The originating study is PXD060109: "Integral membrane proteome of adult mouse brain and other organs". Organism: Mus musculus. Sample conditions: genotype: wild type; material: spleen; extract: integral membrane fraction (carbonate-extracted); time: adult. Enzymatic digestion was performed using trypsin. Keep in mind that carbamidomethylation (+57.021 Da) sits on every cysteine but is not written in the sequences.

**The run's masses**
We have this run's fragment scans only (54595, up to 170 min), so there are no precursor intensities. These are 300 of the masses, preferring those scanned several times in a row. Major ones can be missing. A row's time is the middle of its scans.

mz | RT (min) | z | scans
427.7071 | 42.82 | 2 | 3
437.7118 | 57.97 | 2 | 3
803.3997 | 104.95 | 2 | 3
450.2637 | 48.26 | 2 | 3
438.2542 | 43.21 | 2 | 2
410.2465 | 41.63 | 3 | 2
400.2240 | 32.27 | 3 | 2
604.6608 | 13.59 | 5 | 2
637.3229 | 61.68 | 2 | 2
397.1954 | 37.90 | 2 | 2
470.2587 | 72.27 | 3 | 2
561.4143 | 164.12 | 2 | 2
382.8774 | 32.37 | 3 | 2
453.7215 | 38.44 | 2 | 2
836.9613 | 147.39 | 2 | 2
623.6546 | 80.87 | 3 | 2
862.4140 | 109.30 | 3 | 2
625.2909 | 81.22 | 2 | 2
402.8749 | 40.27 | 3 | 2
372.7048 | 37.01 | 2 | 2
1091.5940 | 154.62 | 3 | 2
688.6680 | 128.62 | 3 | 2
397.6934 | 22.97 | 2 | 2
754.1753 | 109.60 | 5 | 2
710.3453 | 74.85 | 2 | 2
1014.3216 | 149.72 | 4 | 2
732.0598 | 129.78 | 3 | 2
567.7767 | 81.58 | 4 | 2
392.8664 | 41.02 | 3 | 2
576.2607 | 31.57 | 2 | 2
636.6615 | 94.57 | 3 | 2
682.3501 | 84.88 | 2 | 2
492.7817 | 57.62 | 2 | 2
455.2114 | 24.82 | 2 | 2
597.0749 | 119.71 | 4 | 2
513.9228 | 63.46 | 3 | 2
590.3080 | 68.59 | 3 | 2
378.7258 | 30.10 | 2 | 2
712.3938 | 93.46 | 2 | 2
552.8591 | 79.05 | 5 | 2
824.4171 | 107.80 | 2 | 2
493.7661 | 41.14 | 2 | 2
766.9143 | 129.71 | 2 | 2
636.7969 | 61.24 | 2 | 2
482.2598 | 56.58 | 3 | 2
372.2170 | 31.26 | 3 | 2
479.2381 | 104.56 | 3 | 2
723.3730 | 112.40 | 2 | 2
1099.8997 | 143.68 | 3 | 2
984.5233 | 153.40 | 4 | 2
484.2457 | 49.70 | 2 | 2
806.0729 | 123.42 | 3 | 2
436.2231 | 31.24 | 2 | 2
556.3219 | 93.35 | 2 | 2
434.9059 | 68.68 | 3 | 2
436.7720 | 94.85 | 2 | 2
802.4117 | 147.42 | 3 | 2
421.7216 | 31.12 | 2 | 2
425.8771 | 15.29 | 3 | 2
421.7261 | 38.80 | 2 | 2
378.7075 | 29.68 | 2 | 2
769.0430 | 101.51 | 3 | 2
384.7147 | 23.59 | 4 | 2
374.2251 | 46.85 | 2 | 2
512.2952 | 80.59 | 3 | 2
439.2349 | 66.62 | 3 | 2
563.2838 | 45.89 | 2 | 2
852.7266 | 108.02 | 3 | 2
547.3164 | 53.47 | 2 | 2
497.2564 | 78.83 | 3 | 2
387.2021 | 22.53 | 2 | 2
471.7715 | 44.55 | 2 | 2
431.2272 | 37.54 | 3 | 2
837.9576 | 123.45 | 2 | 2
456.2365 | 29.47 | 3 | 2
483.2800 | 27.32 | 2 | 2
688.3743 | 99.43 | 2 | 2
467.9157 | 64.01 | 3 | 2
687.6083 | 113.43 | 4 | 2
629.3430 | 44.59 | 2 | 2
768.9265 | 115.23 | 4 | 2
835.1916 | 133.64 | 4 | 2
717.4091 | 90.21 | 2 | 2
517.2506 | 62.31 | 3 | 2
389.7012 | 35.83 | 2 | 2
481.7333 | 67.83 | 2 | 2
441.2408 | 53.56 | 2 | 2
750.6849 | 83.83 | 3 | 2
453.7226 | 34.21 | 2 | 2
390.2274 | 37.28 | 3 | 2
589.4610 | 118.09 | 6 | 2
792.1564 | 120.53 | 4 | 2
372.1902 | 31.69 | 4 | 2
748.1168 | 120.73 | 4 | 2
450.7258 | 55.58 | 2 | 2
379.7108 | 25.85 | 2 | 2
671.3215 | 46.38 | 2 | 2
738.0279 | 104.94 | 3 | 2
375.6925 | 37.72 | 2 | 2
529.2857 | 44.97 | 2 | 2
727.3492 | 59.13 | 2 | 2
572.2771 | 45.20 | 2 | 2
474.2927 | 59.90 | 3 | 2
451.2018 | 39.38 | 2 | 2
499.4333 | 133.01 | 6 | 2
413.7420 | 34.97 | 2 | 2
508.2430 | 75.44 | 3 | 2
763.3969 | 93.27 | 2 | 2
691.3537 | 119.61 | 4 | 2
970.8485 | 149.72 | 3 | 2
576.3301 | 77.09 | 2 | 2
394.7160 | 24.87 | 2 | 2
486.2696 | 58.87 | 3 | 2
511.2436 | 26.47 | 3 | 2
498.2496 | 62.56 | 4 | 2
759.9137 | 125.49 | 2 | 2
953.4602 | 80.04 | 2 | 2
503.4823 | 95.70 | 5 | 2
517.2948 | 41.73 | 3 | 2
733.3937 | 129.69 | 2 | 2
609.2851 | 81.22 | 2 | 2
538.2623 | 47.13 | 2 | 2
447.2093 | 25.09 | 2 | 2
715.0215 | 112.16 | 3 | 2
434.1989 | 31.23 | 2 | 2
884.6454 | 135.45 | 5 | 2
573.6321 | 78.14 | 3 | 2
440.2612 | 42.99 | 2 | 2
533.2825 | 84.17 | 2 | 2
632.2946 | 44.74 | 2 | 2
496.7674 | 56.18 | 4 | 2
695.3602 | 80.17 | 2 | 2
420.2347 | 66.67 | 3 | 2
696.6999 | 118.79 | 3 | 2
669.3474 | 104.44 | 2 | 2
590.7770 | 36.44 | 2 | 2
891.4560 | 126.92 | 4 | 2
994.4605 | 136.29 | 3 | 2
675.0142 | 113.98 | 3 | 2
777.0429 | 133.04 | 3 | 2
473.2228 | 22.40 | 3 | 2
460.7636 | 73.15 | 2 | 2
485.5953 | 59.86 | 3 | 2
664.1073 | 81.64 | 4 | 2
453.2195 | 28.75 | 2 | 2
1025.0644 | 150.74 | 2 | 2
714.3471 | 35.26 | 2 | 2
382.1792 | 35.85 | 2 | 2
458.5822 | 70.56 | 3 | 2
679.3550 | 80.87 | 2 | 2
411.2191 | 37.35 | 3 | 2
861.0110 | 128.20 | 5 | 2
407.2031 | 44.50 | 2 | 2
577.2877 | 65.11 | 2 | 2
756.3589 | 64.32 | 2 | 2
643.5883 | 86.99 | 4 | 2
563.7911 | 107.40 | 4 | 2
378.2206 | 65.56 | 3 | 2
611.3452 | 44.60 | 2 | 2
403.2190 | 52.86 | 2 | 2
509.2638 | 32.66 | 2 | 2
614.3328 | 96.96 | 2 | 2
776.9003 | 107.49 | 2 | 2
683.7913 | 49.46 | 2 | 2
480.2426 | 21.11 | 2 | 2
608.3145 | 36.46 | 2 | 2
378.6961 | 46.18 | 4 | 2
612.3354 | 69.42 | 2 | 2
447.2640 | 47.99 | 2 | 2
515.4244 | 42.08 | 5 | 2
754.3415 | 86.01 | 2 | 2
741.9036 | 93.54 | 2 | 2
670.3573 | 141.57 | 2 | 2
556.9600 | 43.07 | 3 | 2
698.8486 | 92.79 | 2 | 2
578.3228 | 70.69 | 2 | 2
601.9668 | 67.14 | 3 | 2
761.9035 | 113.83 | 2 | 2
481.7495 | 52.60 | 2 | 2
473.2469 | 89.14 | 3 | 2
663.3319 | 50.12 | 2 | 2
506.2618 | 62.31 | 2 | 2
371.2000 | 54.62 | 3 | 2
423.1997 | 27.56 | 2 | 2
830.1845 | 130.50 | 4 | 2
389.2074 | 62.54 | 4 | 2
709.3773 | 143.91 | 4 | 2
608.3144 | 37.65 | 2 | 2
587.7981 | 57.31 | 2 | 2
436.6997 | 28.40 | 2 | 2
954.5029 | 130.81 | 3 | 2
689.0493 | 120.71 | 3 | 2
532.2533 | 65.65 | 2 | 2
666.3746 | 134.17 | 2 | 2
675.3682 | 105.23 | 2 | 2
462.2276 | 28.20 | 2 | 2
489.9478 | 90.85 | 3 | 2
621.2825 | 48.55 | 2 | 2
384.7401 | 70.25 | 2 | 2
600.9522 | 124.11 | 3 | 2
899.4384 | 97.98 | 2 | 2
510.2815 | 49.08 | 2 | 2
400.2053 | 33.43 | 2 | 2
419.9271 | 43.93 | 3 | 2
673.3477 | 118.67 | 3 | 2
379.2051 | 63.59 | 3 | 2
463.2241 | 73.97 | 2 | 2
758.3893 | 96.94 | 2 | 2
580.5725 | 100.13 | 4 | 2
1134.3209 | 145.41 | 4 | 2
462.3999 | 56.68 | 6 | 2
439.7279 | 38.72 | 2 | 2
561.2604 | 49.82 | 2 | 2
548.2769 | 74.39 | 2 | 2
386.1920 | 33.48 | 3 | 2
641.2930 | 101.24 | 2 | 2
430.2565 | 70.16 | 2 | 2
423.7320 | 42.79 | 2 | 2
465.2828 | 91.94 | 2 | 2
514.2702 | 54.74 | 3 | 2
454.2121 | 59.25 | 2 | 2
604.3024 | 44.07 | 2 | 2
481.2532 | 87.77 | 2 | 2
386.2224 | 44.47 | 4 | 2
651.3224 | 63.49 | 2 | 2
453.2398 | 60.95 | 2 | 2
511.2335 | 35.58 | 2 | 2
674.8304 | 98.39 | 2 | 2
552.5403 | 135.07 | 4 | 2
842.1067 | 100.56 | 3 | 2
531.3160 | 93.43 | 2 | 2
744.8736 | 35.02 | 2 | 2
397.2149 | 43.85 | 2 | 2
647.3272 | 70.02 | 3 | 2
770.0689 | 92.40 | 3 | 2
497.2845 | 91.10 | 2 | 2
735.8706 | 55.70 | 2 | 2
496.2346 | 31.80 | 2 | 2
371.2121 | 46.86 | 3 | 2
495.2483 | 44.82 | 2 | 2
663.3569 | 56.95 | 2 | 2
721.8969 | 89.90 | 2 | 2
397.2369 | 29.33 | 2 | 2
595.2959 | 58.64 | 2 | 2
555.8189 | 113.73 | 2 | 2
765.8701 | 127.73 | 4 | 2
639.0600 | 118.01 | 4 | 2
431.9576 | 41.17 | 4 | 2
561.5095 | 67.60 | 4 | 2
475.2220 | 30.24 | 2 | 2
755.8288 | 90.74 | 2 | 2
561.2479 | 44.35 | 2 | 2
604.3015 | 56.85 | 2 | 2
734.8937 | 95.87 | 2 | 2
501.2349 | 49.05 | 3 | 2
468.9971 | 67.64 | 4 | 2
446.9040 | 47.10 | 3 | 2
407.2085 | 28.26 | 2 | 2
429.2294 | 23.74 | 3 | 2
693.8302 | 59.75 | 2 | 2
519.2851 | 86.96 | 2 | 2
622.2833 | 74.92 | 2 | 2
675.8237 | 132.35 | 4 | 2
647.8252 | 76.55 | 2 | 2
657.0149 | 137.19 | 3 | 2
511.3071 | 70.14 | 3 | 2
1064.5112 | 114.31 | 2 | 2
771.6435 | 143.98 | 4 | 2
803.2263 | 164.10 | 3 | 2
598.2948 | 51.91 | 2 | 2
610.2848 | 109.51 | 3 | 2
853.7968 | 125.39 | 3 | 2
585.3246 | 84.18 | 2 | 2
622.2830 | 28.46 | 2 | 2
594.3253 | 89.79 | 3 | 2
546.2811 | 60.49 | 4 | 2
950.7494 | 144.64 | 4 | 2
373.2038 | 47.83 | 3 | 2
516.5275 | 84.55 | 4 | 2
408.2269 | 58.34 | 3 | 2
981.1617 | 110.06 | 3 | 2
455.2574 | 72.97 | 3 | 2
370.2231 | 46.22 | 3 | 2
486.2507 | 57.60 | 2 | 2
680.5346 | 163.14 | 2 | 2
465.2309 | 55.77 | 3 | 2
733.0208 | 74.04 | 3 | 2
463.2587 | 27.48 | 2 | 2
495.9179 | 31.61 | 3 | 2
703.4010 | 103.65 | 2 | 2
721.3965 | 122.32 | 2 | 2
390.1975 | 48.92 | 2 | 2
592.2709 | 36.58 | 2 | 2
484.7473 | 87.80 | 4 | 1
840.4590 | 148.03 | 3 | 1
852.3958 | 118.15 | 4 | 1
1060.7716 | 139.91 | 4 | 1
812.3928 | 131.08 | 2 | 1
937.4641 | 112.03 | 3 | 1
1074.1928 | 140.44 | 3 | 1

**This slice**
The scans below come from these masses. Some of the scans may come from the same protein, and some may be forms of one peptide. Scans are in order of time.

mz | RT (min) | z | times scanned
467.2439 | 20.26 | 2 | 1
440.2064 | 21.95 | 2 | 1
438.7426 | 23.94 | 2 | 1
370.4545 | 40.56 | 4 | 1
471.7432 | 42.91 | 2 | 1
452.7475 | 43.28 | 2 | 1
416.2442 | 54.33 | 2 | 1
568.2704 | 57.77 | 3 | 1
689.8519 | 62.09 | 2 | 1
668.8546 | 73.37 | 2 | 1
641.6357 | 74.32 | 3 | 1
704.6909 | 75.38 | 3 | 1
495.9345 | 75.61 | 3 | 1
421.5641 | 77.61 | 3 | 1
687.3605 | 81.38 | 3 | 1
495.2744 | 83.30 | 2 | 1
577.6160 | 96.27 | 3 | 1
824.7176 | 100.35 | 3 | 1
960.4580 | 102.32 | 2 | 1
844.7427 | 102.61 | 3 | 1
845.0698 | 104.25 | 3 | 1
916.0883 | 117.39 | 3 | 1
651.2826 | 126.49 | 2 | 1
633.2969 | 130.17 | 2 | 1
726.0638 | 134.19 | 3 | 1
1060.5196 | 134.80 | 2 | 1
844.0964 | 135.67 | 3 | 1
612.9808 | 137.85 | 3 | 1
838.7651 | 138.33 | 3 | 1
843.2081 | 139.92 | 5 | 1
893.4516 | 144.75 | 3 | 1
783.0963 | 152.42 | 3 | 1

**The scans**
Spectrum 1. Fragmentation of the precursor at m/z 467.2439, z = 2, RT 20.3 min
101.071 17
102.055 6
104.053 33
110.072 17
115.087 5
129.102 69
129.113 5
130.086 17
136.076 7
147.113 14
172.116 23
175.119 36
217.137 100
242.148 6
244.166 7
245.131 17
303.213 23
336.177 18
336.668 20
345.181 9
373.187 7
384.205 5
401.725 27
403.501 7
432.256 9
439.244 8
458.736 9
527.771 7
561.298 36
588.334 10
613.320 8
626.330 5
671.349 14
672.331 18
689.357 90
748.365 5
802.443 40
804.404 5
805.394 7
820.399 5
Sequences that fit:
- MLQEEKR	99%
From: Mitochondrial potassium channel (Ccdc51, Q3URS9)
Fragment matches: Q immonium at 101.071; E immonium at 102.055; M immonium at 104.053; R immonium at 129.113; y1 at 175.119; a2 at 217.137; int LQ at 242.148; b2 at 245.131; y2 at 303.213; y5-H2O 2+ at 336.177; y5-NH3 2+ at 336.668; y5 2+ at 345.181; b3 at 373.187; y6 2+ at 401.725; y3 at 432.256; parent-NH3 2+ at 458.736; y4 at 561.298; y5-H2O at 671.349; y5-NH3 at 672.331; y5 at 689.357; y6 at 802.443

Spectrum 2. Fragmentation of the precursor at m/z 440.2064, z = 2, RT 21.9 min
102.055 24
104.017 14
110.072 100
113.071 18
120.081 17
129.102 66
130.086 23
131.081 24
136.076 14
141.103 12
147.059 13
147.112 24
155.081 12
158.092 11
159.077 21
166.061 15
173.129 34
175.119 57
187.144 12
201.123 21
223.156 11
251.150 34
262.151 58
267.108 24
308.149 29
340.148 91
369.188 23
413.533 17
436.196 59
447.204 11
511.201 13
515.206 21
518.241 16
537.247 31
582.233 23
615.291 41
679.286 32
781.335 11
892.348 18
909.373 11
Sequences that fit:
- LSPAM[+15.9949]GCK	98%
From: Fibronectin type-III domain-containing protein 3A (Fndc3a, Q8BX90)
Fragment matches: y1-H2O at 129.102; y1-NH3 at 130.086; y1 at 147.112; a2 at 173.129; b2 at 201.123; y6-CH4SO 2+ at 308.149; y6 2+ at 340.148; y4-CH4SO at 447.204; y4 at 511.201; y5-CH4SO at 518.241; y5 at 582.233; y6-CH4SO at 615.291; y6 at 679.286

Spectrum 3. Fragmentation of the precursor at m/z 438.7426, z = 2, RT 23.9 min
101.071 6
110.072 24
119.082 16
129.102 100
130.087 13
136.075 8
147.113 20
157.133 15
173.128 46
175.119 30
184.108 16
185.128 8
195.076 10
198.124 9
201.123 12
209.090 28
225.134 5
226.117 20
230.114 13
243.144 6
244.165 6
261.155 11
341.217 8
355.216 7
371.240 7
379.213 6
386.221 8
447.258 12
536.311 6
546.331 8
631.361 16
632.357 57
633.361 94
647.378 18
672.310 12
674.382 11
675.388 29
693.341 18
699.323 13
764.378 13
Sequences that fit:
- TQTVSVNK	90%
From: Huntingtin-interacting protein 1 (Hip1, Q8VD75)
Fragment matches: Q immonium at 101.071; y1-H2O at 129.102; y1-NH3 at 130.087; y1 at 147.113; b2 at 230.114; y2-H2O at 243.144; y2 at 261.155; y7-H2O 2+ at 379.213; y4 at 447.258; y5 at 546.331; y6 at 647.378

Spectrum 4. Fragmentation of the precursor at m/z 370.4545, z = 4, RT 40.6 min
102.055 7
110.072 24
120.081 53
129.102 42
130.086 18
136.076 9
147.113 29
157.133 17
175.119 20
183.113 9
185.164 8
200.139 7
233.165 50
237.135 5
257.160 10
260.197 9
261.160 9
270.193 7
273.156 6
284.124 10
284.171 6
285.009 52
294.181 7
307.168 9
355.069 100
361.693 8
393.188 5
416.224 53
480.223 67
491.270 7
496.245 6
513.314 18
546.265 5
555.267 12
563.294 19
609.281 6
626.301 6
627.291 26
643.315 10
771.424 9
Sequences that fit:
- KSGAQVHPEGVELK	90%
From: Guanine nucleotide-exchange factor SEC12 (Preb, Q9WUQ2)
Fragment matches: E immonium at 102.055; H immonium at 110.072; y1-H2O at 129.102; y1-NH3 at 130.086; y1 at 147.113; y2 at 260.197; b3 at 273.156; y7 at 771.424

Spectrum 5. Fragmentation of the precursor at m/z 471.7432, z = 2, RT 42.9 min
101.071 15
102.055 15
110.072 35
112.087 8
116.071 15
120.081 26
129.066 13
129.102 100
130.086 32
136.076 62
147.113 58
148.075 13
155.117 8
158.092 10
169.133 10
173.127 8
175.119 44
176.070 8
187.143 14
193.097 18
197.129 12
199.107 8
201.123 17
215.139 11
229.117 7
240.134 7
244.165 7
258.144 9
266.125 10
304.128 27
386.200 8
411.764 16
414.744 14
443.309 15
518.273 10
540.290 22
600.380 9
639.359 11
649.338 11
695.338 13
Sequences that fit:
- [+27.9949]-FQVHQQK	85%
- something unlisted	15%
From: Guanine nucleotide-exchange factor SEC12 (Preb, Q9WUQ2)
Fragment matches: Q immonium at 101.071; H immonium at 110.072; F immonium at 120.081; y1-H2O at 129.102; y1-NH3 at 130.086; y1 at 147.113; a1 at 148.075; b1 at 176.070; y2-NH3 at 258.144; b2 at 304.128; y3-NH3 at 386.200; y4 at 540.290; y5 at 639.359

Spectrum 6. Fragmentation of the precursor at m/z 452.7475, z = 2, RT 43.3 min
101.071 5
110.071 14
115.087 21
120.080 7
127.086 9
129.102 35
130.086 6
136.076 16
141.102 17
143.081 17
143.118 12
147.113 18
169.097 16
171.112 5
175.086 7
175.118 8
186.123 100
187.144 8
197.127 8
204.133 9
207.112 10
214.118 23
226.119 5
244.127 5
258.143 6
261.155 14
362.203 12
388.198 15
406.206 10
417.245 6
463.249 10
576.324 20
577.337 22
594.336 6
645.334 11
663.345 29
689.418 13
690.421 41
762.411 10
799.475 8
Sequences that fit: no reliable match

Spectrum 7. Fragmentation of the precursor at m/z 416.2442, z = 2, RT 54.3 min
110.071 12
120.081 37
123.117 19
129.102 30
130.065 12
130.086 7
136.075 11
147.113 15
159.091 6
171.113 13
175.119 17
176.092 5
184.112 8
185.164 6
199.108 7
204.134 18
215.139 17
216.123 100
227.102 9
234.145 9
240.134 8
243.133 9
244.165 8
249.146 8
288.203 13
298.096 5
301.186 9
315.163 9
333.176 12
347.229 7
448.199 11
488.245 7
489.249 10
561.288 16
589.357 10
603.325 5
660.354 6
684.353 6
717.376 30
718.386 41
Sequences that fit:
- IEEILSK	95%
From: Huntingtin-interacting protein 1 (Hip1, Q8VD75) (or a close relative)
Fragment matches: y1-H2O at 129.102; y1-NH3 at 130.086; y1 at 147.113; a2 at 215.139; y2 at 234.145; b2 at 243.133; y3 at 347.229; y5 at 589.357

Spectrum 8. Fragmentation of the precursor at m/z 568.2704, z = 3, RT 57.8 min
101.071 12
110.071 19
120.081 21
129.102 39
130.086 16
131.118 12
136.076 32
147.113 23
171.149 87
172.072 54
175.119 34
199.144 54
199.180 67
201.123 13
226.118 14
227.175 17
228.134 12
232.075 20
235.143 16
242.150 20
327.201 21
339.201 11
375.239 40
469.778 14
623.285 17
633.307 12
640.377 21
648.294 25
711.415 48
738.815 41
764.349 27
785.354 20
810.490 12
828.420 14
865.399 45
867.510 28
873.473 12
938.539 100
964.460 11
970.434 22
Sequences that fit:
- LIACFQGQHGTDAER	90%
From: Rho GTPase-activating protein 17 (Arhgap17, Q3UIA2)
Fragment matches: Q immonium at 101.071; H immonium at 110.071; F immonium at 120.081; y1 at 175.119; a2 at 199.180; b2 at 227.175; y11 2+ at 623.285; y6 at 648.294; y13 2+ at 738.815; y7 at 785.354; y9 at 970.434
Probably mixed in: VVAGVATALAHK (2+, m/z 568.84): y1 at 147.113; b2 at 199.144; b4 at 327.201; y6 at 640.377; y7 at 711.415; y9 at 867.510; y10 at 938.539

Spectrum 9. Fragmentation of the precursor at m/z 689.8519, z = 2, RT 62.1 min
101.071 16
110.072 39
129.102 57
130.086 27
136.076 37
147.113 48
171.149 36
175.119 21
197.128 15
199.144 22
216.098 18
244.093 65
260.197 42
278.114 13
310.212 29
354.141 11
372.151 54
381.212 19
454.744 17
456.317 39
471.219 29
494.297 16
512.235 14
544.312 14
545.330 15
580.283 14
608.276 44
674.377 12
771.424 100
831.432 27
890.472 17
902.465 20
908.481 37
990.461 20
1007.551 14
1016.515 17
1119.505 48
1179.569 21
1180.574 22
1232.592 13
Compared with scan 4, this peptide measures about 100.10 Da lighter. The peaks in common include scan 4's y1, y2 and y7.
Sequences that fit:
- [+27.9949]-SGAQVHPEGVELK	70%
- S[+27.9949]GAQVHPEGVELK	10%
- something unlisted	20%
The doubt is over which residue is modified.
From: Guanine nucleotide-exchange factor SEC12 (Preb, Q9WUQ2)
Fragment matches for the first candidate: Q immonium at 101.071; H immonium at 110.072; y1-H2O at 129.102; y1-NH3 at 130.086; y1 at 147.113; a3 at 216.098; b3 at 244.093; y2 at 260.197; b4-H2O at 354.141; b4 at 372.151; y8 2+ at 454.744; b5 at 471.219; int PEGVE at 512.235; y5 at 545.330; a6 at 580.283; b6 at 608.276; y6 at 674.377; y7 at 771.424; y8-H2O at 890.472; y8 at 908.481; b10 at 990.461; y9 at 1007.551; b11 at 1119.505; b12 at 1232.592

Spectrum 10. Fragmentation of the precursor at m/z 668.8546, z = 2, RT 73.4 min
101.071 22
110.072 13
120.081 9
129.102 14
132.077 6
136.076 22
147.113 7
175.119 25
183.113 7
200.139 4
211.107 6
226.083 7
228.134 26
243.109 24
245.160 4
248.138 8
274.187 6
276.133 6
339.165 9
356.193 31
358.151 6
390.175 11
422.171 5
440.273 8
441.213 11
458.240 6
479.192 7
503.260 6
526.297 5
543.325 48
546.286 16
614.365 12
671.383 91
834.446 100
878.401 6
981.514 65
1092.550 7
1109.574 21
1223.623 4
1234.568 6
Sequences that fit:
- INQFYGAPTAVR	99%
From: Acetyl-coenzyme A synthetase 2-like, mitochondrial (Acss1, Q99NB1)
Fragment matches: Q immonium at 101.071; F immonium at 120.081; Y immonium at 136.076; y1 at 175.119; a2 at 200.139; b2-NH3 at 211.107; b2 at 228.134; int NQ at 243.109; int QF-CO at 248.138; y2 at 274.187; int QF at 276.133; b3-NH3 at 339.165; b3 at 356.193; int NQF at 390.175; b4 at 503.260; y5-NH3 at 526.297; y5 at 543.325; y10-H2O 2+ at 546.286; y6 at 614.365; y7 at 671.383; y8 at 834.446; y9 at 981.514; y10-NH3 at 1092.550; y10 at 1109.574; y11 at 1223.623

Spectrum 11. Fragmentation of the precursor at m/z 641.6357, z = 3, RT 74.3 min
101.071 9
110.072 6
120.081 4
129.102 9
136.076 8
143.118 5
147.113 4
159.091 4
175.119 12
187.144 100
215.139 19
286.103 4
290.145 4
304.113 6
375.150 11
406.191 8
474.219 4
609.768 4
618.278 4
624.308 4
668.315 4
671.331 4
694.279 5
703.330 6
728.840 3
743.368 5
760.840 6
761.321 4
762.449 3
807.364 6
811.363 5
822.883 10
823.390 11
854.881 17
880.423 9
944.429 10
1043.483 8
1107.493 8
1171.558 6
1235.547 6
Sequences that fit:
- TLSTDAVQYHLQM[+15.9949]EDR	99%
From: Fibronectin type-III domain-containing protein 3A (Fndc3a, Q8BX90)
Fragment matches: Q immonium at 101.071; H immonium at 110.072; Y immonium at 136.076; y1 at 175.119; a2 at 187.144; b2 at 215.139; int STD-H2O at 286.103; y2 at 290.145; int STD at 304.113; int STDA at 375.150; y9-NH3 2+ at 609.768; y9 2+ at 618.278; y11-CH4SO 2+ at 671.331; y5 at 694.279; y11 2+ at 703.330; y12-CH4SO 2+ at 728.840; y6-CH4SO at 743.368; y12 2+ at 760.840; y6 at 807.364; y13 2+ at 811.363; y14-CH4SO 2+ at 822.883; y14-CH4SO 2+ M+1 at 823.390; y14 2+ at 854.881; y7-CH4SO at 880.423; y7 at 944.429; y8-CH4SO at 1043.483; y8 at 1107.493; y9 at 1235.547

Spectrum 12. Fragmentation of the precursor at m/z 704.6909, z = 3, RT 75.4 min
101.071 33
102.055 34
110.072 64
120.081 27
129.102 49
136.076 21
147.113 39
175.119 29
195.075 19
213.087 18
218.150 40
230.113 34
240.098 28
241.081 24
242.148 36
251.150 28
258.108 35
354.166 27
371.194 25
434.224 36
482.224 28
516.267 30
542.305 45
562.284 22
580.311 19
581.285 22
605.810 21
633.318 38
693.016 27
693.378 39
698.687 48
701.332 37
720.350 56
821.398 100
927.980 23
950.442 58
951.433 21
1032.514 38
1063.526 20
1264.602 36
Sequences that fit:
- QELQVLHSNLETSAQSEAK	99%
From: Huntingtin-interacting protein 1 (Hip1, Q8VD75)
Fragment matches: a1 at 101.071; E immonium at 102.055; H immonium at 110.072; y1-H2O at 129.102; y1 at 147.113; y2 at 218.150; a2 at 230.113; b2-H2O at 240.098; b2-NH3 at 241.081; int LQ at 242.148; int LH at 251.150; b2 at 258.108; b3-NH3 at 354.166; b3 at 371.194; y4 at 434.224; b4-NH3 at 482.224; b9-H2O 2+ at 516.267; y5 at 562.284; b5-H2O at 580.311; y6 at 633.318; parent-H2O 3+ at 698.687; y13 2+ at 701.332; y7 at 720.350; y8 at 821.398; y17 2+ at 927.980; y9 at 950.442; b9-NH3 at 1032.514; y10 at 1063.526; y12 at 1264.602

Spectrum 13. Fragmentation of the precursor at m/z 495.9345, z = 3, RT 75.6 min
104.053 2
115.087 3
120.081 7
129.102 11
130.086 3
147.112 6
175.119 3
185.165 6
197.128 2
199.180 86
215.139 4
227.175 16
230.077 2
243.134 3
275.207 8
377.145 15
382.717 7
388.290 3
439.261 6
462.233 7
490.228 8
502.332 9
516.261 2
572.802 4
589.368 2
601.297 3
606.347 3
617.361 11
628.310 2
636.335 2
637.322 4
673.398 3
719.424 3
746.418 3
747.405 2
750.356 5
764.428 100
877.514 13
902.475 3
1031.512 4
Sequences that fit:
- VLELENDLQKER	90%
From: Huntingtin-interacting protein 1 (Hip1, Q8VD75)
Fragment matches: y1 at 175.119; a2 at 185.165; y8 2+ at 516.261; y9 2+ at 572.802; y10 2+ at 637.322; y5 at 673.398; y7 at 902.475; y8 at 1031.512

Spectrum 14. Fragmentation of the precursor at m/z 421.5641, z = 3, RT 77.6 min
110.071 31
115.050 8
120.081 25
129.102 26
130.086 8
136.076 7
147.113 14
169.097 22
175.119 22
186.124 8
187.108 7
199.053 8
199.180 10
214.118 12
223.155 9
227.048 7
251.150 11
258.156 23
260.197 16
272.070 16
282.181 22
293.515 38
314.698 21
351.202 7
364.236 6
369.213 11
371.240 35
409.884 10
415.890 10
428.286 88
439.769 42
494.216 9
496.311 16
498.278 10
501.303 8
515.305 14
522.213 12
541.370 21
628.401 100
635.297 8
Sequences that fit:
- CQ[-17.0265]LHLLPSRR	90%
From: Guanine nucleotide-exchange factor SEC12 (Preb, Q9WUQ2)
Fragment matches: H immonium at 110.071; y1 at 175.119; y4 2+ at 258.156; b2 at 272.070; y7 3+ at 293.515; y5 2+ at 314.698; int LHL at 364.236; y6 2+ at 371.240; parent-NH3 3+ at 415.890; y7 2+ at 439.769; a4 at 494.216; y8 2+ at 496.311; y4-NH3 at 498.278; y4 at 515.305; b4 at 522.213; b5 at 635.297

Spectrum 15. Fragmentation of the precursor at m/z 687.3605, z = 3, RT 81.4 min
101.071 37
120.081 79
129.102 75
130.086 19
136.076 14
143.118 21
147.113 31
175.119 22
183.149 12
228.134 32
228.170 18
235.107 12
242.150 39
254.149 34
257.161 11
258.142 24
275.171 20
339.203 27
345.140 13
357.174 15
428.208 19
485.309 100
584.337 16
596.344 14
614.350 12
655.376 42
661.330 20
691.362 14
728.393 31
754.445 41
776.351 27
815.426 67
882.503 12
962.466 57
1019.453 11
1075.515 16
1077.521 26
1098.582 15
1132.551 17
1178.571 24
Sequences that fit:
- VKNLEAVQTDFSNEPLQK	99%
From: Guanine nucleotide-exchange factor SEC12 (Preb, Q9WUQ2)
Fragment matches: Q immonium at 101.071; F immonium at 120.081; y1-H2O at 129.102; y1-NH3 at 130.086; y1 at 147.113; int NL at 228.134; b2 at 228.170; int FS at 235.107; int LQ at 242.150; y2-H2O at 257.161; y2-NH3 at 258.142; y2 at 275.171; int PLQ at 339.203; int QTD at 345.140; int NLE at 357.174; y4 at 485.309; b5 at 584.337; y5-H2O at 596.344; y5 at 614.350; b6 at 655.376; y6 at 728.393; b7 at 754.445; y7 at 815.426; b8 at 882.503; y9 at 1077.521; b10 at 1098.582; y10 at 1178.571

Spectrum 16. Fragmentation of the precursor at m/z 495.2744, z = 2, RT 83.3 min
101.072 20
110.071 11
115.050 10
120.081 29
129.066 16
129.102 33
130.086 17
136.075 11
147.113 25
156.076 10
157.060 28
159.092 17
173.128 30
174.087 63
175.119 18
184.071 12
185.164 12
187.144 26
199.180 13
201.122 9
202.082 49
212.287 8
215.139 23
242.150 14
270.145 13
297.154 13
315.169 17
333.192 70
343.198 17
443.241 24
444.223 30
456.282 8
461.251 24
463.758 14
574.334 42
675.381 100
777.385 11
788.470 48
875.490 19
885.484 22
Sequences that fit:
- NSLTLQWK	99%
From: Fibronectin type-III domain-containing protein 3A (Fndc3a, Q8BX90)
Fragment matches: Q immonium at 101.072; y1-H2O at 129.102; y1-NH3 at 130.086; y1 at 147.113; W immonium at 159.092; int SL-CO at 173.128; a2 at 174.087; b2-H2O at 184.071; int LT-CO at 187.144; int SL at 201.122; b2 at 202.082; int LT at 215.139; int LQ at 242.150; b3-H2O at 297.154; b3 at 315.169; y2 at 333.192; int TLQ at 343.198; y3-H2O at 443.241; y3-NH3 at 444.223; int LTLQ at 456.282; y3 at 461.251; y4 at 574.334; y5 at 675.381; y6 at 788.470; y7 at 875.490

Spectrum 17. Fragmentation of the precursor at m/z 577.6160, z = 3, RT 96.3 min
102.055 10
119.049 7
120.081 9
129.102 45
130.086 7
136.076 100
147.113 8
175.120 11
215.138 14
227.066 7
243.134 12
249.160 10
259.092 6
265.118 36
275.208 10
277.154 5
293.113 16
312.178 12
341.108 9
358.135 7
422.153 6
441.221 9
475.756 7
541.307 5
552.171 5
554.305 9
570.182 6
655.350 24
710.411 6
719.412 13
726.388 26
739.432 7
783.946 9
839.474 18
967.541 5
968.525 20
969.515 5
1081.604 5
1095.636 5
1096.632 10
Sequences that fit:
- EDNQYLELATLEHR	99%
From: Mitochondrial potassium channel (Ccdc51, Q3URS9)
Fragment matches: a1 at 102.055; Y immonium at 136.076; y1 at 175.120; int TL at 215.138; b2-H2O at 227.066; int LE at 243.134; int YL-CO at 249.160; int YL at 277.154; y2 at 312.178; b3-H2O at 341.108; int DNQ at 358.135; y3 at 441.221; y8-H2O 2+ at 475.756; y9 2+ at 541.307; y4 at 554.305; y5 at 655.350; y6 at 726.388; y7 at 839.474; y8 at 968.525; y9 at 1081.604

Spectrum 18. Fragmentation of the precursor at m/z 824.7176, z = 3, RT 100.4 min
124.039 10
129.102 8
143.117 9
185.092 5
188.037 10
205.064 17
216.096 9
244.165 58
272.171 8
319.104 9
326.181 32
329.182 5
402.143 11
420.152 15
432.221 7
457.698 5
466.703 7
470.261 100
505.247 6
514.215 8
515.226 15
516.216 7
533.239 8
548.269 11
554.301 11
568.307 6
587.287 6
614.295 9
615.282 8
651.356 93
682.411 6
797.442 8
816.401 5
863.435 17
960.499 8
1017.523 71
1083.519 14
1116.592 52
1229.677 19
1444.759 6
Sequences that fit:
- GIPSEAESFTTLSCEPDPPNAPR	60%
- something unlisted	40%
From: Fibronectin type-III domain-containing protein 3A (Fndc3a, Q8BX90), if the peptide is right
Fragment matches: a2 at 143.117; y2 at 272.171; y6 2+ at 326.181; y8 2+ at 432.221; int PSEAE at 514.215; y5 at 554.301; y6 at 651.356; y8 at 863.435

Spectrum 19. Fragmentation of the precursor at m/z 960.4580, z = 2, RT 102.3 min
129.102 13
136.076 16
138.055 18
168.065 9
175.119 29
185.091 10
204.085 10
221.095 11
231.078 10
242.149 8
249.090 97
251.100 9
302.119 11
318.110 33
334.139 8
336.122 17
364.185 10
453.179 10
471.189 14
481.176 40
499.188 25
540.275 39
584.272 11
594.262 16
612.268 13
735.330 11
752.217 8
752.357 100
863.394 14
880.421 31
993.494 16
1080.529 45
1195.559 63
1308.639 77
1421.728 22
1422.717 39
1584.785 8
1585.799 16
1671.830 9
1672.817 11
Sequences that fit:
- M[+15.9949]TSYIIDSLQPDTTYR	99%
From: Fibronectin type-III domain-containing protein 3A (Fndc3a, Q8BX90)
Fragment matches: Y immonium at 136.076; y1 at 175.119; b2-CH4SO at 185.091; a2 at 221.095; b2-H2O at 231.078; int LQ at 242.149; b2 at 249.090; int SY at 251.100; b3-H2O at 318.110; b3 at 336.122; int SYI at 364.185; a4 at 471.189; b4-H2O at 481.176; b4 at 499.188; y4 at 540.275; a5 at 584.272; b5-H2O at 594.262; b5 at 612.268; y6-NH3 at 735.330; y6 at 752.357; y7-NH3 at 863.394; y7 at 880.421; y8 at 993.494; y9 at 1080.529; y10 at 1195.559; y11 at 1308.639; y12 at 1421.728; y13 at 1584.785; y13 M+1 at 1585.799; y14 at 1671.830

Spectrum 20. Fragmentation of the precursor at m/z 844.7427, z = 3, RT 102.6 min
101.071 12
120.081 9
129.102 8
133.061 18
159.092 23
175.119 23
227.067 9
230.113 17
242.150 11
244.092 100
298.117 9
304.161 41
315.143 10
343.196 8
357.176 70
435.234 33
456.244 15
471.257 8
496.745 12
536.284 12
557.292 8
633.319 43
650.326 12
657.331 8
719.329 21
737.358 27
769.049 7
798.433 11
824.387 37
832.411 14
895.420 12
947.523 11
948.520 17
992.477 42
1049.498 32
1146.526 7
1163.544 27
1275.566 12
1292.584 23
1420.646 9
Sequences that fit:
- DQLVTQLQWQENGPASSNTPYR	99%
From: Guanine nucleotide-exchange factor SEC12 (Preb, Q9WUQ2)
Fragment matches: Q immonium at 101.071; W immonium at 159.092; y1 at 175.119; b2-NH3 at 227.067; int TQ at 230.113; int QL at 242.150; b2 at 244.092; int QW at 315.143; int TQL at 343.196; b3 at 357.176; y3 at 435.234; b4 at 456.244; int TQLQ at 471.257; y9 2+ at 496.745; y4 at 536.284; b5 at 557.292; y5 at 650.326; y6 at 737.358; b7 at 798.433; y7 at 824.387; y8 at 895.420; y9 at 992.477; y10 at 1049.498; y11-NH3 at 1146.526; y11 at 1163.544; y12-NH3 at 1275.566; y12 at 1292.584; y13 at 1420.646

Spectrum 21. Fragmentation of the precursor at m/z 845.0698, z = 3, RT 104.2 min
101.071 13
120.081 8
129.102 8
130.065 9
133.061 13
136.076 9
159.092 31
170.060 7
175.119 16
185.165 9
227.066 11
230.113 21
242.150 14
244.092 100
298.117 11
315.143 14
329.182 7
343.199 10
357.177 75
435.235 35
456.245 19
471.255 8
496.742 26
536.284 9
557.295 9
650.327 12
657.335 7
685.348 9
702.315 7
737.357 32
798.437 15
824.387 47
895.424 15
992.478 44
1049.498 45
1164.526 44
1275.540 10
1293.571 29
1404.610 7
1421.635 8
Against scan 20, this peptide measures about 0.98 Da heavier. The peaks in common include that scan's y4, y5, y6, y7, y8, y9, y9 2+ and y10. Shifted by that mass: that scan's y11 to 1164.526, y12 to 1293.571, y13 to 1421.635.
Sequences that fit:
- DQLVTQLQWQEN[+0.9840]GPASSNTPYR	99%
From: Guanine nucleotide-exchange factor SEC12 (Preb, Q9WUQ2)
Fragment matches: Q immonium at 101.071; Y immonium at 136.076; W immonium at 159.092; y1 at 175.119; b2-NH3 at 227.066; int TQ at 230.113; int QL at 242.150; b2 at 244.092; int QW at 315.143; a3 at 329.182; int TQL at 343.199; b3 at 357.177; y3 at 435.235; b4 at 456.245; int TQLQ at 471.255; y9 2+ at 496.742; y4 at 536.284; b5 at 557.295; y5 at 650.327; b6 at 685.348; y13-H2O 2+ at 702.315; y6 at 737.357; b7 at 798.437; y7 at 824.387; y8 at 895.424; y9 at 992.478; y10 at 1049.498; y11 at 1164.526; y12 at 1293.571; y13-NH3 at 1404.610; y13 at 1421.635

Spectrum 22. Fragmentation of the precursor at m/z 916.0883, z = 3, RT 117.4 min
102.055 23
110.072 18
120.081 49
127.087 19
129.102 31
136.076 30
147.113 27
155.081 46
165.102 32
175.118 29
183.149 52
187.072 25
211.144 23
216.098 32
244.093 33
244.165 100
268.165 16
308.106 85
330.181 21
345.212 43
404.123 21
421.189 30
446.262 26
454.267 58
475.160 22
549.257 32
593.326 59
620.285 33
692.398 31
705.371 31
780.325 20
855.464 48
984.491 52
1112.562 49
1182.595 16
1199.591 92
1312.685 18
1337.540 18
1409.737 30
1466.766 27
Sequences that fit:
- FCIQACNEAGEGPLSQEYVFTTPK	99%
From: Fibronectin type-III domain-containing protein 3A (Fndc3a, Q8BX90)
Fragment matches: E immonium at 102.055; F immonium at 120.081; int GP-CO at 127.087; y1-H2O at 129.102; Y immonium at 136.076; y1 at 147.113; int GP at 155.081; int PL-CO at 183.149; int GE at 187.072; int PL at 211.144; int SQ at 216.098; int NE at 244.093; y2 at 244.165; int GPL at 268.165; b2 at 308.106; y3 at 345.212; int CNE at 404.123; b3 at 421.189; y4 at 446.262; int ACNE at 475.160; b4 at 549.257; y5 at 593.326; b5 at 620.285; y6 at 692.398; y12 2+ at 705.371; b6 at 780.325; y7 at 855.464; y8 at 984.491; y9 at 1112.562; y10 at 1199.591; y11 at 1312.685; b12 at 1337.540; y12 at 1409.737; y13 at 1466.766

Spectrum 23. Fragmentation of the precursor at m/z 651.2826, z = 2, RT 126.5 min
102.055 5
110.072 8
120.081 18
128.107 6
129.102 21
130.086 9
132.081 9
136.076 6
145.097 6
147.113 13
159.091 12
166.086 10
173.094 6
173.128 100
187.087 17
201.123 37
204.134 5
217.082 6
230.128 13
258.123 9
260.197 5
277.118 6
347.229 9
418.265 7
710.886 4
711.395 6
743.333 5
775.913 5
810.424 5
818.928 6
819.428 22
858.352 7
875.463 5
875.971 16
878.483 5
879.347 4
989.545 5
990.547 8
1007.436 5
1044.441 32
Sequences that fit:
- AWWDRYEEF	99%
From: Mitochondrial potassium channel (Ccdc51, Q3URS9)
Fragment matches: E immonium at 102.055; F immonium at 120.081; Y immonium at 136.076; W immonium at 159.091; y1 at 166.086; a2 at 230.128; b2 at 258.123; y2-H2O at 277.118; y5 at 743.333; y6 at 858.352; b7 at 1007.436; y7 at 1044.441

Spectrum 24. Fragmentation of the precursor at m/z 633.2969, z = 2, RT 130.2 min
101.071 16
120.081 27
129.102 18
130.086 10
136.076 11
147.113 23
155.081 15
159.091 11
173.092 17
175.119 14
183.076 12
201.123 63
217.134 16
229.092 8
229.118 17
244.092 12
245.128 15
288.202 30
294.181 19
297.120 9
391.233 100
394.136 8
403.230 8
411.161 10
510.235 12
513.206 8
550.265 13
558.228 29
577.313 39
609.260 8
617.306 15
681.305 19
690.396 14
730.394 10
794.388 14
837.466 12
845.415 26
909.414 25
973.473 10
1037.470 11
Sequences that fit:
- DLQDLMM[+15.9949]DLR	95%
From: Mitochondrial potassium channel (Ccdc51, Q3URS9)
Fragment matches: Q immonium at 101.071; y1 at 175.119; a2 at 201.123; b2 at 229.118; y2 at 288.202; y3 at 403.230; y8-H2O 2+ at 510.235; y4 at 550.265; y5-CH4SO at 617.306; y5 at 681.305; y6-CH4SO at 730.394; y6 at 794.388; y7-CH4SO at 845.415; y7 at 909.414; y8-CH4SO at 973.473; y8 at 1037.470

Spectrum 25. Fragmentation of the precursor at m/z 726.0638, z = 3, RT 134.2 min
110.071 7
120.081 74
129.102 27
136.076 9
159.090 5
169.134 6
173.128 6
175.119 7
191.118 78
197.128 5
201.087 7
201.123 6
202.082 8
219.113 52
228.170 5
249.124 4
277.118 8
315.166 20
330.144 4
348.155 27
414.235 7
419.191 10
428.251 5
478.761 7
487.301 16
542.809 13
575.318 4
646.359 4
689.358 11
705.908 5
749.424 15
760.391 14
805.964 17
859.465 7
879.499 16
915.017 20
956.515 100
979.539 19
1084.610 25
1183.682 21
Sequences that fit:
- AFEAFLSNIVKPVASDIQAR	99%
From: Fibronectin type-III domain-containing protein 3A (Fndc3a, Q8BX90)
Fragment matches: F immonium at 120.081; int PV-CO at 169.134; int LS-CO at 173.128; y1 at 175.119; a2 at 191.118; int PV at 197.128; int EA at 201.087; int LS at 201.123; int SN at 202.082; b2 at 219.113; int VK at 228.170; int FE-CO at 249.124; int FE at 277.118; int LSN at 315.166; b3-H2O at 330.144; b3 at 348.155; int SNIV at 414.235; b4 at 419.191; int LSNI at 428.251; y9 2+ at 478.761; y4 at 487.301; y10 2+ at 542.809; y6 at 689.358; y13 2+ at 705.908; y14 2+ at 749.424; y7 at 760.391; y15 2+ at 805.964; y8 at 859.465; y16 2+ at 879.499; y17 2+ at 915.017; y9 at 956.515; y18 2+ at 979.539; y10 at 1084.610; y11 at 1183.682

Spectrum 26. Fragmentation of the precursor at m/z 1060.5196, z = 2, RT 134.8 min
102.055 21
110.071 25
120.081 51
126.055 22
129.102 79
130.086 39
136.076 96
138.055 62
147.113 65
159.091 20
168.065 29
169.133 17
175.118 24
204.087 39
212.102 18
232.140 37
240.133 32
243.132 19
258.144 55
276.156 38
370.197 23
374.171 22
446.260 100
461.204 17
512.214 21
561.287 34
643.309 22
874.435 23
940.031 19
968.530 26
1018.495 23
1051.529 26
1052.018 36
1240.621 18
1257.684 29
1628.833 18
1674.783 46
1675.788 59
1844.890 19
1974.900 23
Sequences that fit:
- [-17.0265]-QVYSCLEGLREQLDGLEK	90%
From: Mitochondrial potassium channel (Ccdc51, Q3URS9)
Fragment matches: E immonium at 102.055; y1-H2O at 129.102; y1-NH3 at 130.086; Y immonium at 136.076; y1 at 147.113; int LE at 243.132; y2-H2O at 258.144; y2 at 276.156; b3 at 374.171; y4 at 446.260; b4 at 461.204; y5 at 561.287; parent-NH3 2+ at 1052.018; y11 at 1257.684; b14 at 1674.783; b14 M+1 at 1675.788; b16 at 1844.890

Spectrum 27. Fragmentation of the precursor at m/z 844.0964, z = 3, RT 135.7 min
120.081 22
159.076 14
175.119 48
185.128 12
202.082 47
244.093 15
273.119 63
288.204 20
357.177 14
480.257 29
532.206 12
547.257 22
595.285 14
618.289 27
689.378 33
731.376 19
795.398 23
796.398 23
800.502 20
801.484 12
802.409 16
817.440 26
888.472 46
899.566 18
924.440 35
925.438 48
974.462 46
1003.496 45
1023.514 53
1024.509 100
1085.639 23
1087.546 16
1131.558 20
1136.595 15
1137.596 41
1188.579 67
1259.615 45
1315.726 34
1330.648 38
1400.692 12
Sequences that fit:
- ATM[+15.9949]NLALAGDILAAGQDAQCQLLR	99%
From: Guanine nucleotide-exchange factor SEC12 (Preb, Q9WUQ2)
Fragment matches: y1 at 175.119; int LA at 185.128; int QD at 244.093; y2 at 288.204; int LAGD at 357.177; b5 at 547.257; b6 at 618.289; y5 at 689.378; b7 at 731.376; b8 at 802.409; y6 at 817.440; y7 at 888.472; b10 at 974.462; y8 at 1003.496; b11 at 1087.546; y9 at 1131.558; y10 at 1188.579; y11 at 1259.615; y12 at 1330.648

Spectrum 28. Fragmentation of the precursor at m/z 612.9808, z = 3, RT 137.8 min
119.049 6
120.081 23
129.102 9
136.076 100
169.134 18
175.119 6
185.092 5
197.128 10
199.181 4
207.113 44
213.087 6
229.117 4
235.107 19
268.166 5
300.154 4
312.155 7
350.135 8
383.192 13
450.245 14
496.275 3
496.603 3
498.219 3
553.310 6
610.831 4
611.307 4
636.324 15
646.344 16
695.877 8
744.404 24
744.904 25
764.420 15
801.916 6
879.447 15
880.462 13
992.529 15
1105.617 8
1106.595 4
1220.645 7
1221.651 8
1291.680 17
Sequences that fit:
- YADPVADLLDKWGAFR	99%
From: Carboxy-terminal domain RNA polymerase II polypeptide A small phosphatase 1 (Ctdsp1, P58466)
Fragment matches: F immonium at 120.081; Y immonium at 136.076; int PV-CO at 169.134; y1 at 175.119; int DP-CO at 185.092; int PV at 197.128; a2 at 207.113; int DP at 213.087; int DL at 229.117; b2 at 235.107; int PVA at 268.166; int ADL at 300.154; int DPV at 312.155; b3 at 350.135; int ADPV at 383.192; y4 at 450.245; int PVADL at 496.275; y13 3+ at 496.603; y9 2+ at 553.310; y10 2+ at 610.831; y5 at 636.324; y11 2+ at 646.344; y12 2+ at 695.877; y13 2+ at 744.404; y13 2+ M+1 at 744.904; y6 at 764.420; y14 2+ at 801.916; y7 at 879.447; y8 at 992.529; y9 at 1105.617; y10 at 1220.645; y10 M+1 at 1221.651; y11 at 1291.680

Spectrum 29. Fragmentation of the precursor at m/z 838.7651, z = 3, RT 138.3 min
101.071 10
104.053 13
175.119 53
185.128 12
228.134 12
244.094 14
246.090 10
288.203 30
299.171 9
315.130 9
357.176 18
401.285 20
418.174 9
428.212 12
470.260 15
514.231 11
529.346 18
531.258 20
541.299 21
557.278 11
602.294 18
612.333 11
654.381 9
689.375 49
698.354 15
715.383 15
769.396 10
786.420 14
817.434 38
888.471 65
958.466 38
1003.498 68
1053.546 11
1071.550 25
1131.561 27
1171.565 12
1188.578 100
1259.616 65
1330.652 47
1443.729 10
Relative to scan 27, the neutral mass is about 15.99 Da lighter. Shared peaks include scan 27's y5, y6, y7, y8, y9, y10, y11 and y12. Shifted by that mass: that scan's b5 to 531.258, b6 to 602.294, b7 to 715.383, b8 to 786.420, b10 to 958.466.
Sequences that fit:
- ATMNLALAGDILAAGQDAQCQLLR	99%
From: Guanine nucleotide-exchange factor SEC12 (Preb, Q9WUQ2)
Fragment matches: Q immonium at 101.071; M immonium at 104.053; y1 at 175.119; int LA at 185.128; int NL at 228.134; int QD at 244.094; int MN at 246.090; y2 at 288.203; int NLA at 299.171; int QDA at 315.130; int LAGD at 357.176; y3 at 401.285; b4 at 418.174; b5-NH3 at 514.231; y4 at 529.346; b5 at 531.258; y9-H2O 2+ at 557.278; b6 at 602.294; y5 at 689.375; b7-NH3 at 698.354; b7 at 715.383; b8-NH3 at 769.396; b8 at 786.420; y6 at 817.434; y7 at 888.471; b10 at 958.466; y8 at 1003.498; b11-H2O at 1053.546; b11 at 1071.550; y9 at 1131.561; y10 at 1188.578; y11 at 1259.616; y12 at 1330.652; y13 at 1443.729

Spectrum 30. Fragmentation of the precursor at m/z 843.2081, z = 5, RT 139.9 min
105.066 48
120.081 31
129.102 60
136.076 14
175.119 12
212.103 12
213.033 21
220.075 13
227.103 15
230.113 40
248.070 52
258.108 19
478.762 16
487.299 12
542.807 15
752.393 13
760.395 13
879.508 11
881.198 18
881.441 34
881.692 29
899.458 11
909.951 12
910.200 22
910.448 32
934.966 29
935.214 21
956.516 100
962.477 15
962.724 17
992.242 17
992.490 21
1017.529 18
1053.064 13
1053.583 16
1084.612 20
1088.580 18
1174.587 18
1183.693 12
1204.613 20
Against scan 25, this peptide measures about 2035.83 Da heavier. Shared peaks include that scan's y1, y4, y7, y9, y9 2+, y10, y10 2+ and y16 2+.
Sequences that fit:
- SCTQVDPEMEEKDEETKAFEAFLSNIVKPVASDIQAR	90%
From: Fibronectin type-III domain-containing protein 3A (Fndc3a, Q8BX90)
Fragment matches: F immonium at 120.081; y1 at 175.119; a2 at 220.075; b2 at 248.070; y9 2+ at 478.762; y4 at 487.299; y10 2+ at 542.807; y7 at 760.395; y16 2+ at 879.508; y9 at 956.516; y19 2+ at 1053.064; y10 at 1084.612; y31 3+ at 1174.587

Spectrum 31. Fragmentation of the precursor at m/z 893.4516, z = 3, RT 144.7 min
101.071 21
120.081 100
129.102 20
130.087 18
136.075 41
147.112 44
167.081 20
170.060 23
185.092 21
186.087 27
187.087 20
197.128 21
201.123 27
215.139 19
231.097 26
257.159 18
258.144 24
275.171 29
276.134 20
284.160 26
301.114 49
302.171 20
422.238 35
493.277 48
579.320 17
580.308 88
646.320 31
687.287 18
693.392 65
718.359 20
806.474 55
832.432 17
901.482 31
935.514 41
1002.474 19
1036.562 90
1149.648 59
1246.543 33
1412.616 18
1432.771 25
Sequences that fit:
- GQDLGDTTTLEDPSVITEILSAFQK	99%
From: Acetyl-coenzyme A synthetase 2-like, mitochondrial (Acss1, Q99NB1)
Fragment matches: Q immonium at 101.071; F immonium at 120.081; y1-H2O at 129.102; y1-NH3 at 130.087; y1 at 147.112; int PS-H2O at 167.081; int PS at 185.092; b2 at 186.087; int TL-H2O at 197.128; int LS at 201.123; int TL at 215.139; int TE at 231.097; y2-H2O at 257.159; y2-NH3 at 258.144; y2 at 275.171; int FQ at 276.134; int PSV at 284.160; b3 at 301.114; y3 at 422.238; y4 at 493.277; y5 at 580.308; b7 at 687.287; y6 at 693.392; y7 at 806.474; y8 at 935.514; b10 at 1002.474; y9 at 1036.562; y10 at 1149.648; b12 at 1246.543; b14-H2O at 1412.616

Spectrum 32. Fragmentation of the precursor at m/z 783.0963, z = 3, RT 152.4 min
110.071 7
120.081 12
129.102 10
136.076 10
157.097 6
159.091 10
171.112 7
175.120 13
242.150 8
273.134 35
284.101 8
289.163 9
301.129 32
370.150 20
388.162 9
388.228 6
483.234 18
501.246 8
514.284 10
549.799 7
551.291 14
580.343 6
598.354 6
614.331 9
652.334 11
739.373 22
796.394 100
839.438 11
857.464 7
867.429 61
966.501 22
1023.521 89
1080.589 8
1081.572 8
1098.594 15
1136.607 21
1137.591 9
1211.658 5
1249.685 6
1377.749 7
Sequences that fit:
- NWSLIGSVLGALIGVAGSTYVNR	99%
From: Mitochondrial potassium channel (Ccdc51, Q3URS9)
Fragment matches: int GV-CO at 129.102; Y immonium at 136.076; int GV at 157.097; W immonium at 159.091; int IG at 171.112; y1 at 175.120; int LGA at 242.150; a2 at 273.134; b2-NH3 at 284.101; y2 at 289.163; b2 at 301.129; b3-H2O at 370.150; b3 at 388.162; y3 at 388.228; b4-H2O at 483.234; b4 at 501.246; y4 at 551.291; b5 at 614.331; y5 at 652.334; y6 at 739.373; y7 at 796.394; b8-H2O at 839.438; y8 at 867.429; y9 at 966.501; y10 at 1023.521; b11-H2O at 1080.589; b11-NH3 at 1081.572; b11 at 1098.594; y11 at 1136.607; y12 at 1249.685; y14 at 1377.749

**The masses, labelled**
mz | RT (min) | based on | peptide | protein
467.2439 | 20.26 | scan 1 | MLQEEKR | Ccdc51
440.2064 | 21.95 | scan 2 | LSPAM[+15.9949]GCK | Fndc3a
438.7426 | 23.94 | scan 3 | TQTVSVNK | Hip1
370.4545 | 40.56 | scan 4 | KSGAQVHPEGVELK | Preb
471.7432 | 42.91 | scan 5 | [+27.9949]-FQVHQQK | Preb
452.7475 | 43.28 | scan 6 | unassigned | -
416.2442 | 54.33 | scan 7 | IEEILSK | Hip1 (or a close relative)
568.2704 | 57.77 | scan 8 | LIACFQGQHGTDAER | Arhgap17
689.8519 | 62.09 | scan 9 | [+27.9949]-SGAQVHPEGVELK (site uncertain) | Preb
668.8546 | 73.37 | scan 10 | INQFYGAPTAVR | Acss1
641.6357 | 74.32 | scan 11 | TLSTDAVQYHLQM[+15.9949]EDR | Fndc3a
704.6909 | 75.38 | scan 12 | QELQVLHSNLETSAQSEAK | Hip1
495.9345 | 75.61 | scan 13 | VLELENDLQKER | Hip1
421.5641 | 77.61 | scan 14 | CQ[-17.0265]LHLLPSRR | Preb
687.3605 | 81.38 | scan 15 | VKNLEAVQTDFSNEPLQK | Preb
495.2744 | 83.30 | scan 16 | NSLTLQWK | Fndc3a
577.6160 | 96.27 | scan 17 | EDNQYLELATLEHR | Ccdc51
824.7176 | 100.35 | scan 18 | GIPSEAESFTTLSCEPDPPNAPR (uncertain) | Fndc3a, if the peptide is right
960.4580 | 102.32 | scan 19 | M[+15.9949]TSYIIDSLQPDTTYR | Fndc3a
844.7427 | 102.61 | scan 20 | DQLVTQLQWQENGPASSNTPYR | Preb
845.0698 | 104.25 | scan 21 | DQLVTQLQWQEN[+0.9840]GPASSNTPYR | Preb
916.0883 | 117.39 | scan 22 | FCIQACNEAGEGPLSQEYVFTTPK | Fndc3a
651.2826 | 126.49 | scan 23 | AWWDRYEEF | Ccdc51
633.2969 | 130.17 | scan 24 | DLQDLMM[+15.9949]DLR | Ccdc51
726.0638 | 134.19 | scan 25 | AFEAFLSNIVKPVASDIQAR | Fndc3a
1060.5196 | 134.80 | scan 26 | [-17.0265]-QVYSCLEGLREQLDGLEK | Ccdc51
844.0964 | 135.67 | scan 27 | ATM[+15.9949]NLALAGDILAAGQDAQCQLLR | Preb
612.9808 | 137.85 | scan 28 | YADPVADLLDKWGAFR | Ctdsp1
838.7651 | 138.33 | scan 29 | ATMNLALAGDILAAGQDAQCQLLR | Preb
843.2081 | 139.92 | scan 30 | SCTQVDPEMEEKDEETKAFEAFLSNIVKPVASDIQAR | Fndc3a
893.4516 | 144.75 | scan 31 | GQDLGDTTTLEDPSVITEILSAFQK | Acss1
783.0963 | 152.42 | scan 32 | NWSLIGSVLGALIGVAGSTYVNR | Ccdc51

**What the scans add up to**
- Scans 1, 17, 23, 24, 26 and 32: 6 peptides of Mitochondrial potassium channel (Ccdc51, Q3URS9). These scans cover residues 78-86, 140-160, 199-221, 258-267 and 307-324 of its 406 residues.
- Scans 2, 11, 16, 19, 22, 25 and 30: 7 peptides of Fibronectin type-III domain-containing protein 3A (Fndc3a, Q8BX90). These scans cover residues 244-280, 385-392, 433-440, 910-925, 978-993 and 1021-1044 of its 1198 residues. Scan 18 may belong here too.
- Scans 3, 7, 12 and 13: 4 peptides of Huntingtin-interacting protein 1 (Hip1, Q8VD75). These scans cover residues 39-46, 539-557, 793-799 and 979-990 of its 1029 residues. 1 of the peptides could also come from a close relative.
- Scans 4, 5, 9, 14, 15, 20, 21, 27 and 29: 7 peptides of Guanine nucleotide-exchange factor SEC12 (Preb, Q9WUQ2). These scans cover residues 71-101, 127-158, 225-246 and 378-387 of its 417 residues.
- Scans 10 and 31: 2 peptides of Acetyl-coenzyme A synthetase 2-like, mitochondrial (Acss1, Q99NB1). These scans cover residues 374-385 and 649-673 of its 682 residues.